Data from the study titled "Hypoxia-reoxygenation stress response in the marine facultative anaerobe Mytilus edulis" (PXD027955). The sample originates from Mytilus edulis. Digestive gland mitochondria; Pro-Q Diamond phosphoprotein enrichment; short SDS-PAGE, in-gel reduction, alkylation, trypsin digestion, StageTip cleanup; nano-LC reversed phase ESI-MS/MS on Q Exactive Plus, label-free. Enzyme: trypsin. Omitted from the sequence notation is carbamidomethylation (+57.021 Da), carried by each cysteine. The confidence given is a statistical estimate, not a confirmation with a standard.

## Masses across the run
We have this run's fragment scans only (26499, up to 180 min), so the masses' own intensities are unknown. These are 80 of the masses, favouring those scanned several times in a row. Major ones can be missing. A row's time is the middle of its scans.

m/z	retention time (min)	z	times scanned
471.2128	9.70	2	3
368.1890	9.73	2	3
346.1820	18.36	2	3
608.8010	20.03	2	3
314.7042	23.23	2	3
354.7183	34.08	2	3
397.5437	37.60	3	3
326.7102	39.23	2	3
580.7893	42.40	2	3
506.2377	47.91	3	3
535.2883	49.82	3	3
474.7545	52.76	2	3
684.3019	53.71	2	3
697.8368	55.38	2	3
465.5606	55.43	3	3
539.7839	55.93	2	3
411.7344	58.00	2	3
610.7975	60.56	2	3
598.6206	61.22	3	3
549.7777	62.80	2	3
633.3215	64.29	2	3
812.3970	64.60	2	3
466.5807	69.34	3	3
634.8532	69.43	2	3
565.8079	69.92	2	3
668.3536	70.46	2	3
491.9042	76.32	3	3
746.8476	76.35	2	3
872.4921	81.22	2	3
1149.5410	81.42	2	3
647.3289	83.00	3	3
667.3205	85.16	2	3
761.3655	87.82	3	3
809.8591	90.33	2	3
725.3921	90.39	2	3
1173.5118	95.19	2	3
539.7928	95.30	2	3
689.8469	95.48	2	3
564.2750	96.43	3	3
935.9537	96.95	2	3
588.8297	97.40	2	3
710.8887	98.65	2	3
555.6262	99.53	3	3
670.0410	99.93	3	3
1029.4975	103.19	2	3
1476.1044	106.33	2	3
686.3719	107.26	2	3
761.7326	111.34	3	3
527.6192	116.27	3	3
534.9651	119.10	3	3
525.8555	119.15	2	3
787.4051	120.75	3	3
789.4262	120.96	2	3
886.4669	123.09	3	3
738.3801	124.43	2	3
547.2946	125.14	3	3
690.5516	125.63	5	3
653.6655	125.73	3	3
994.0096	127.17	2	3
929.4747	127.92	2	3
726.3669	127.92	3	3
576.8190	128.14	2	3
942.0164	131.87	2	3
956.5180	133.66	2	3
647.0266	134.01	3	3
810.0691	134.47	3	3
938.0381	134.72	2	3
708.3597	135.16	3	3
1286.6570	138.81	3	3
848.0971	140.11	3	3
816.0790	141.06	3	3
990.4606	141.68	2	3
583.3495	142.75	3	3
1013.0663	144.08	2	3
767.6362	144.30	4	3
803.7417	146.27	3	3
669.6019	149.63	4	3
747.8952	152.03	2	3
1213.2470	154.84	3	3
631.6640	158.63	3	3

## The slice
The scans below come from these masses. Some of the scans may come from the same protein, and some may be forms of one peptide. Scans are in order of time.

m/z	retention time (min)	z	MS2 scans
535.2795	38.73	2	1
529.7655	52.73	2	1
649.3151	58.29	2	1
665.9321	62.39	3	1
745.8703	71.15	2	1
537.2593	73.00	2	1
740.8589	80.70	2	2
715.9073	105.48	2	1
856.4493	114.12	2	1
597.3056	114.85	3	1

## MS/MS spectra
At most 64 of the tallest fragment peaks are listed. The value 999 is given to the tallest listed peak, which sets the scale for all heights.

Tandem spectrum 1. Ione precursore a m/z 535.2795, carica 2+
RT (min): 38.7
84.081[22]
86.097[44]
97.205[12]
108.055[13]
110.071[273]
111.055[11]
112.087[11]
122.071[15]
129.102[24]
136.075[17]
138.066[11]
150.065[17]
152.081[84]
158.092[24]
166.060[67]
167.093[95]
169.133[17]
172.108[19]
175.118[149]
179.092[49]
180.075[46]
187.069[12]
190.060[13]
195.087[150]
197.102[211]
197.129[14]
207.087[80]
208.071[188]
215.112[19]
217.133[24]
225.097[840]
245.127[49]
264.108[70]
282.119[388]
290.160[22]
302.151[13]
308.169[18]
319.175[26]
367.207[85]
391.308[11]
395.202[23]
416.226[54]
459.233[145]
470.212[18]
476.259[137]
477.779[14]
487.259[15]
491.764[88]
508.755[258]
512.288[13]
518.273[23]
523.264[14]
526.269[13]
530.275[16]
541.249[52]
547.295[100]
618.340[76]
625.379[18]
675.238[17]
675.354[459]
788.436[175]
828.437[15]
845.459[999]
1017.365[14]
First choice: SHGLGAAPFGR
Chance of being right: 0.99
Labelled peaks:
175.118  y1
476.259  y4
547.295  y5
618.340  y6
675.354  y7
788.436  y8
845.459  y9
491.764  y10^2+
225.097  b2
282.119  b3
395.202  b4
523.264  b6
158.092  y1-NH3
215.112  y2-NH3
459.233  y4-NH3
530.275  y5-NH3
828.437  y9-NH3
207.087  b2-H2O
264.108  b3-H2O
197.102  a2
367.207  a4
526.269  p-H2O^2+
167.093  int HG-CO
195.087  int HG
217.133  int PF-CO
245.127  int PF
302.151  int PFG
308.169  int HGL
86.097  Imm-L/I
110.071  Imm-H
112.087  Imm-R-NH3

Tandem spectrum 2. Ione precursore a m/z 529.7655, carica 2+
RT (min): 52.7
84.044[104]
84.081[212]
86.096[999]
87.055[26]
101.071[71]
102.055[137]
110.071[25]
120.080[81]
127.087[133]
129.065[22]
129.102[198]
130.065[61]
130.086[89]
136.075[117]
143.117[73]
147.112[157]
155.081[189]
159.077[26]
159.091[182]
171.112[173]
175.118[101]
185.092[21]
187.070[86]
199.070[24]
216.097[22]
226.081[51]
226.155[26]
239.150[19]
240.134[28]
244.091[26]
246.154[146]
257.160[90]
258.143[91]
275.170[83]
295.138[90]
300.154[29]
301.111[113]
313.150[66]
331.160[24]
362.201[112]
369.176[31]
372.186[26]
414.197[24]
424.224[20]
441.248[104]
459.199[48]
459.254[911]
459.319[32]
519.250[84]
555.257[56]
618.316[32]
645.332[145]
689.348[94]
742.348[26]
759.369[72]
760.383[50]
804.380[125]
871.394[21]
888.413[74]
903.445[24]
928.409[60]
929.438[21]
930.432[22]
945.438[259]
First choice: LGENWPSQK
Chance of being right: 0.99
Labelled peaks:
147.112  y1
275.170  y2
362.201  y3
459.254  y4
645.332  y5
759.369  y6
888.413  y7
945.438  y8
171.112  b2
300.154  b3
414.197  b4
129.102  y1-H2O
130.086  y1-NH3
257.160  y2-H2O
258.143  y2-NH3
441.248  y4-H2O
742.348  y6-NH3
871.394  y7-NH3
928.409  y8-NH3
143.117  a2
159.077  int GE-CO
185.092  int PS
187.070  int GE
216.097  int SQ
226.081  int EN-H2O
244.091  int EN
295.138  int PSQ-H2O
301.111  int GEN
313.150  int PSQ
84.044  Imm-E-H2O
84.081  Imm-K-NH3
86.096  Imm-L/I
87.055  Imm-N
101.071  Imm-Q
102.055  Imm-E
159.091  Imm-W

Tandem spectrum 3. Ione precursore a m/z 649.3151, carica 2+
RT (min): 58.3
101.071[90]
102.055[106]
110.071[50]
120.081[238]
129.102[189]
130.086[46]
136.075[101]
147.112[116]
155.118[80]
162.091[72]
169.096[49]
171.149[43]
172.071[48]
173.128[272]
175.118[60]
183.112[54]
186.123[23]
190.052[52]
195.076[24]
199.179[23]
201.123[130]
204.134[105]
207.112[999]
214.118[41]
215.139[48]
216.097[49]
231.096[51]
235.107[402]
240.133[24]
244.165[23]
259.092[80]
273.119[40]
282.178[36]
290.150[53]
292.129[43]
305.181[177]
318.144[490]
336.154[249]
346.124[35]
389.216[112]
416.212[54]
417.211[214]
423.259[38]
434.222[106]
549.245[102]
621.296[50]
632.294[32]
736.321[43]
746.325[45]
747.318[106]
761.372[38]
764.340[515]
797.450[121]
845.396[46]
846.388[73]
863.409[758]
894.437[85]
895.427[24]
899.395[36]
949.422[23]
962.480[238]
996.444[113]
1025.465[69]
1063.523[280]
First choice: SFTVVNTDETGK
Chance of being right: 0.99
Labelled peaks:
147.112  y1
204.134  y2
305.181  y3
434.222  y4
549.245  y5
764.340  y7
863.409  y8
962.480  y9
1063.523  y10
235.107  b2
336.154  b3
129.102  y1-H2O
130.086  y1-NH3
186.123  y2-H2O
416.212  y4-H2O
746.325  y7-H2O
747.318  y7-NH3
845.396  y8-H2O
318.144  b3-H2O
417.211  b4-H2O
207.112  a2
173.128  int TV-CO
183.112  int TV-H2O
201.123  int TV
214.118  int VN
216.097  int NT
231.096  int ET
346.124  int TDE
102.055  Imm-E
120.081  Imm-F

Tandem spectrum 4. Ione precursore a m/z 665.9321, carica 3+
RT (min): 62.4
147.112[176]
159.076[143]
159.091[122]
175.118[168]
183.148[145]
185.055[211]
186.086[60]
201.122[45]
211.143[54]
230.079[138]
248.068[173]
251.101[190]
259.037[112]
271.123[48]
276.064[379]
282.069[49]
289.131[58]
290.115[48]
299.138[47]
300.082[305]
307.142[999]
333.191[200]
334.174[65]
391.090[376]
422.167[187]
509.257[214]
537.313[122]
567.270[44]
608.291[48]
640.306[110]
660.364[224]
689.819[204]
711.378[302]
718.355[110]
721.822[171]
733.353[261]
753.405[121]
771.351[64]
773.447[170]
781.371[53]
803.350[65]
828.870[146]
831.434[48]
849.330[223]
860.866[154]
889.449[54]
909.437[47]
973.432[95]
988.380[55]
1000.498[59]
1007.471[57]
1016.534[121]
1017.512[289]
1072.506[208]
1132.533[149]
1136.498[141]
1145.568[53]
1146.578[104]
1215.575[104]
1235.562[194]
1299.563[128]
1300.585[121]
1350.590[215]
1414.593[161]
First choice: DCDYYM[Oxidation]DQRPTIDCK
Chance of being right: 0.99
Labelled peaks:
147.112  y1
307.142  y2
422.167  y3
733.353  y6
889.449  y7
1017.512  y8
509.257  y8^2+
1132.533  y9
721.822  y11^2+
803.350  y12^2+
860.866  y13^2+
276.064  b2
391.090  b3
289.131  y2-H2O
290.115  y2-NH3
1215.575  y10-CH4SO
689.819  y11-CH4SO^2+
771.351  y12-CH4SO^2+
828.870  y13-CH4SO^2+
248.068  a2
Probably mixed in: NAENELGEVTVR/2 at m/z 665.83, with y1 175.118, b2 186.086, y6 660.364, y7 773.447, y9 1016.534, y10 1145.568

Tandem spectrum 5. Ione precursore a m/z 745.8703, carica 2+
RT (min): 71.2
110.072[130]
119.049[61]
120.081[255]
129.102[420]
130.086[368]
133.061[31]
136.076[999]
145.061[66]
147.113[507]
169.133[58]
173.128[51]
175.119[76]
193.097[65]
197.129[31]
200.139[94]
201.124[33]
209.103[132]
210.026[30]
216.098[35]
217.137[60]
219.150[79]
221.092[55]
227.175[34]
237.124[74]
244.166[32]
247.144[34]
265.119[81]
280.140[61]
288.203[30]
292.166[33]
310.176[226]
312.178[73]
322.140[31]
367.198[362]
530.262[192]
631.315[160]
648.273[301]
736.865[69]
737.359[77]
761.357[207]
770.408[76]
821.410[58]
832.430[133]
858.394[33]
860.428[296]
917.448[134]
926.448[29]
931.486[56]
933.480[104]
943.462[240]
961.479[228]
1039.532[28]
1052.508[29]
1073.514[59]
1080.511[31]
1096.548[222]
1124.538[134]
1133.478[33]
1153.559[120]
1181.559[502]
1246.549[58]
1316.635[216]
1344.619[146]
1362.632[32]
First choice: FGGRDDLVTYGYK
Chance of being right: 0.99
Labelled peaks:
147.113  y1
310.176  y2
367.198  y3
530.262  y4
631.315  y5
1073.514  y9
648.273  b6
761.357  b7
860.428  b8
961.479  b9
1124.538  b10
1181.559  b11
1344.619  b12
129.102  y1-H2O
130.086  y1-NH3
292.166  y2-H2O
943.462  b9-H2O
832.430  a8
933.480  a9
1096.548  a10
1153.559  a11
1316.635  a12
736.865  p-H2O^2+
737.359  p-NH3^2+
173.128  int VT-CO
193.097  int YG-CO
201.124  int VT
221.092  int YG
237.124  int TY-CO
265.119  int TY
322.140  int TYG
120.081  Imm-F
136.076  Imm-Y

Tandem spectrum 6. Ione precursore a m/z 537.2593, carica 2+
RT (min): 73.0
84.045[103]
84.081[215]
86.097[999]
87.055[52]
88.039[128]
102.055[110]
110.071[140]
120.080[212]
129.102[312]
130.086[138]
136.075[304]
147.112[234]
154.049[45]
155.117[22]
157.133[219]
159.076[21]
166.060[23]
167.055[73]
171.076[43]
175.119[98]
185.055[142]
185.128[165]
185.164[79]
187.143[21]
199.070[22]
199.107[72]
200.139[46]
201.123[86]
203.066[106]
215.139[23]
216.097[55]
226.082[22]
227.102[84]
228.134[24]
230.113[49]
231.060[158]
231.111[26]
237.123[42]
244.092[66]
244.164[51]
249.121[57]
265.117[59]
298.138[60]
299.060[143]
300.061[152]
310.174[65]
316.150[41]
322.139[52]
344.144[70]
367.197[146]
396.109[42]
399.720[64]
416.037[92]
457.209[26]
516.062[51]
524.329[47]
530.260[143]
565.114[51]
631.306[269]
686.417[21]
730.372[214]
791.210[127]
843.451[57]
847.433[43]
Against scan 5, the neutral mass is about 417.22 Da lighter. The peaks in common include that scan's y1, y2, y3, y4 and y5. Moved by the same mass: that scan's b7 to 344.144 (b3 here).
First choice: DDLVTYGYK
Chance of being right: 0.99
Labelled peaks:
147.112  y1
310.174  y2
367.197  y3
530.260  y4
631.306  y5
730.372  y6
843.451  y7
231.060  b2
344.144  b3
129.102  y1-H2O
130.086  y1-NH3
88.039  a1
203.066  a2
316.150  a3
201.123  int VT
237.123  int TY-CO
265.117  int TY
322.139  int TYG
84.081  Imm-K-NH3
86.097  Imm-L/I
136.075  Imm-Y

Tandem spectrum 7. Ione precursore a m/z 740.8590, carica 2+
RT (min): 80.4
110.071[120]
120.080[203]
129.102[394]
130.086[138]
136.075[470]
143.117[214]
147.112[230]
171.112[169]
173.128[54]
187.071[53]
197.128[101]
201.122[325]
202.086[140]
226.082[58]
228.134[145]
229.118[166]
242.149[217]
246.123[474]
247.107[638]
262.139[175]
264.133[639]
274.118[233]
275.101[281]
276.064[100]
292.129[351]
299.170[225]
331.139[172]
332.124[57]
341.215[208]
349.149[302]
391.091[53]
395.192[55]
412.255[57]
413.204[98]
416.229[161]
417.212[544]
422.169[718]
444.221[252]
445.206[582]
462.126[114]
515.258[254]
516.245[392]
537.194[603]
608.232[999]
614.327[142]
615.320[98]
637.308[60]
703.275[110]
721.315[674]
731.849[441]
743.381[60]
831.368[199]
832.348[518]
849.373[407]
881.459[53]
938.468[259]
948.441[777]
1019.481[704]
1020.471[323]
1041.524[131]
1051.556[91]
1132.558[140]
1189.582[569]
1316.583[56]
First choice: QYGLAVQIADCDK
Chance of being right: 0.99
Labelled peaks:
147.112  y1
262.139  y2
422.169  y3
537.194  y4
608.232  y5
721.315  y6
849.373  y7
948.441  y8
1019.481  y9
1132.558  y10
1189.582  y11
292.129  b2
349.149  b3
129.102  y1-H2O
130.086  y1-NH3
831.368  y7-H2O
832.348  y7-NH3
274.118  b2-H2O
275.101  b2-NH3
331.139  b3-H2O
332.124  b3-NH3
444.221  b4-H2O
445.206  b4-NH3
515.258  b5-H2O
516.245  b5-NH3
614.327  b6-H2O
1041.524  b10-H2O
1316.583  b12-H2O
264.133  a2
731.849  p-H2O^2+
143.117  int GL-CO
171.112  int GL
187.071  int AD
228.134  int VQ
242.149  int QI
276.064  int DC
299.170  int AVQ
341.215  int VQI
391.091  int DCD
412.255  int LAVQ
462.126  int ADCD
136.075  Imm-Y

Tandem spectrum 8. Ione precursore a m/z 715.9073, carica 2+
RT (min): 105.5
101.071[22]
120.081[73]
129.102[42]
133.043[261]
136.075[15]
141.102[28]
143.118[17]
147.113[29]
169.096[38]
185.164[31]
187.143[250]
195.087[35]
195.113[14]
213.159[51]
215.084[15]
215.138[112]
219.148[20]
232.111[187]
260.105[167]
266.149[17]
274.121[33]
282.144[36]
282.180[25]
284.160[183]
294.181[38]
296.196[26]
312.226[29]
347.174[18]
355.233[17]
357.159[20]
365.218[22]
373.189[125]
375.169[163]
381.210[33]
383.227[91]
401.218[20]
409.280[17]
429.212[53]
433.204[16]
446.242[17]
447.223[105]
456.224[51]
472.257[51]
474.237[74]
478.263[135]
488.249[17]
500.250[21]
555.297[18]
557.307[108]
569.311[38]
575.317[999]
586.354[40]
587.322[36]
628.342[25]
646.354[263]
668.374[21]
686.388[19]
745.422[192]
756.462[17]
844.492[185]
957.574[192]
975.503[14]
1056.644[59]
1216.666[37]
First choice: TLCVLVVAPPSFK
Chance of being right: 0.99
Labelled peaks:
147.113  y1
294.181  y2
381.210  y3
478.263  y4
575.317  y5
646.354  y6
745.422  y7
844.492  y8
957.574  y9
1056.644  y10
1216.666  y11
215.138  b2
375.169  b3
474.237  b4
587.322  b5
686.388  b6
129.102  y1-H2O
557.307  y5-H2O
628.342  y6-H2O
357.159  b3-H2O
456.224  b4-H2O
569.311  b5-H2O
668.374  b6-H2O
187.143  a2
347.174  a3
446.242  a4
141.102  int AP-CO
169.096  int AP
185.164  int VL-CO
195.113  int PP
213.159  int VL
232.111  int CV-CO
260.105  int CV
266.149  int APP
274.121  int LC
282.144  int PPS
312.226  int VLV
365.218  int VAPP
373.189  int LCV
429.212  int PPSF
472.257  int CVLV
120.081  Imm-F
133.043  Imm-C(cam)

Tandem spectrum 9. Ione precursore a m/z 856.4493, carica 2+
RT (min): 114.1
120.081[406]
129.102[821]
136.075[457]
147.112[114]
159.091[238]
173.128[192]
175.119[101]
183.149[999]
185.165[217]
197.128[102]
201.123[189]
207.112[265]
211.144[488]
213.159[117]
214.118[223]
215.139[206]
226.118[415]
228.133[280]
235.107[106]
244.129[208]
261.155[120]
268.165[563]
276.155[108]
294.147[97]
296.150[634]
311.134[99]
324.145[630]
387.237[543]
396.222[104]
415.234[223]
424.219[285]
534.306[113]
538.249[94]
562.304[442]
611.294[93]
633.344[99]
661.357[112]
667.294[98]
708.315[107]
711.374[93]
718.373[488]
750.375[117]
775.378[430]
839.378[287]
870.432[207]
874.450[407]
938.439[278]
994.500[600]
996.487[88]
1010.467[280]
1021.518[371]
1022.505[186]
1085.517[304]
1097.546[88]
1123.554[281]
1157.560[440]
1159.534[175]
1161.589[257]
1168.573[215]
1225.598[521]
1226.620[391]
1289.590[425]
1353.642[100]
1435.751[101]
First choice: LVPLGFFVNNAM[Oxidation]VM[Oxidation]K
Chance of being right: 0.90
Labelled peaks:
147.112  y1
294.147  y2
611.294  y5
839.378  y7
938.439  y8
1085.517  y9
1289.590  y11
750.375  y13^2+
213.159  b2
129.102  y1-H2O
708.315  y6-NH3
775.378  y7-CH4SO
1168.573  y10-CH4SO
1225.598  y11-CH4SO
718.373  y13-CH4SO^2+
185.165  a2
120.081  Imm-F

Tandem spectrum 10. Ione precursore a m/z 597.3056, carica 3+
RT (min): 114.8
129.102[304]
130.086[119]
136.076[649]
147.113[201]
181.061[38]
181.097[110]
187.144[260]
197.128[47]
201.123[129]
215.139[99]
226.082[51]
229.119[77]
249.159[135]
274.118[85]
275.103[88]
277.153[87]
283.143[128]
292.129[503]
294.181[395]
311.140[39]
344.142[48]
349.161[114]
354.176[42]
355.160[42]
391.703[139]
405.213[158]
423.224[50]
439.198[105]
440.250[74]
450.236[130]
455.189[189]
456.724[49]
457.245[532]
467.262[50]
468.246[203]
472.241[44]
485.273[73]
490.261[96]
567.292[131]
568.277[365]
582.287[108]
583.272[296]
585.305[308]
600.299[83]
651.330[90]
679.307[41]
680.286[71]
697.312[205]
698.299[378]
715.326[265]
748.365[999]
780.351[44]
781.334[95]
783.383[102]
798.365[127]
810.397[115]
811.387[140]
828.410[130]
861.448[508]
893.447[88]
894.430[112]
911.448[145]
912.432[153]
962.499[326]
First choice: QDKLDN[Deamidated]LTLYQYFK
Chance of being right: 0.99
Labelled peaks:
147.113  y1
294.181  y2
457.245  y3
585.305  y4
748.365  y5
861.448  y6
962.499  y7
485.273  b4
600.299  b5
715.326  b6
828.410  b7
129.102  y1-H2O
130.086  y1-NH3
277.153  y2-NH3
567.292  y4-H2O
568.277  y4-NH3
226.082  b2-H2O
354.176  b3-H2O
355.160  b3-NH3
467.262  b4-H2O
468.246  b4-NH3
582.287  b5-H2O
583.272  b5-NH3
697.312  b6-H2O
698.299  b6-NH3
349.161  b6-H2O^2+
810.397  b7-H2O
811.387  b7-NH3
911.448  b8-H2O
912.432  b8-NH3
456.724  b8-NH3^2+
187.144  int LT-CO
197.128  int LT-H2O
201.123  int LD-CO
215.139  int LT
229.119  int LD
283.143  int YF-CO
292.129  int YQ
311.140  int YF
344.142  int LDN[Deamidated]
405.213  int LYQ
439.198  int QYF
455.189  int YQY
472.241  int DKLD
136.076  Imm-Y

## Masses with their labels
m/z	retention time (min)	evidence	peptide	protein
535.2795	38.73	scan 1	SHGLGAAPFGR	Uncharacterized protein (A0A8S3TN38)
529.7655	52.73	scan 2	LGENWPSQK	Uncharacterized protein (A0A8S3TN38)
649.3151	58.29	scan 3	SFTVVNTDETGK	Uncharacterized protein (A0A8S3TN38)
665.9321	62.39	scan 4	DCDYYM[Oxidation]DQRPTIDCK	Uncharacterized protein (A0A8S3TN38)
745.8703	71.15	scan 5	FGGRDDLVTYGYK	Uncharacterized protein (A0A8S3TN38)
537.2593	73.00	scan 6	DDLVTYGYK	Uncharacterized protein (A0A8S3TN38)
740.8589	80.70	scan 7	QYGLAVQIADCDK	Uncharacterized protein (A0A8S3TN38)
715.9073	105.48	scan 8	TLCVLVVAPPSFK	Uncharacterized protein (A0A8S3TN38)
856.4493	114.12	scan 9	LVPLGFFVNNAM[Oxidation]VM[Oxidation]K	Uncharacterized protein (A0A8S3TN38)
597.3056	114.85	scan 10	QDKLDN[Deamidated]LTLYQYFK	Uncharacterized protein (A0A8S3TN38)

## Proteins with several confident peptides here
- Scans 1, 2, 3, 4, 5, 6, 7, 8, 9 and 10: 10 peptides of Uncharacterized protein (MEDL_47722, A0A8S3TN38). These scans cover residues 319-331, 401-424, 522-532, 560-574, 699-710, 720-745 and 776-789 of its 1950 residues.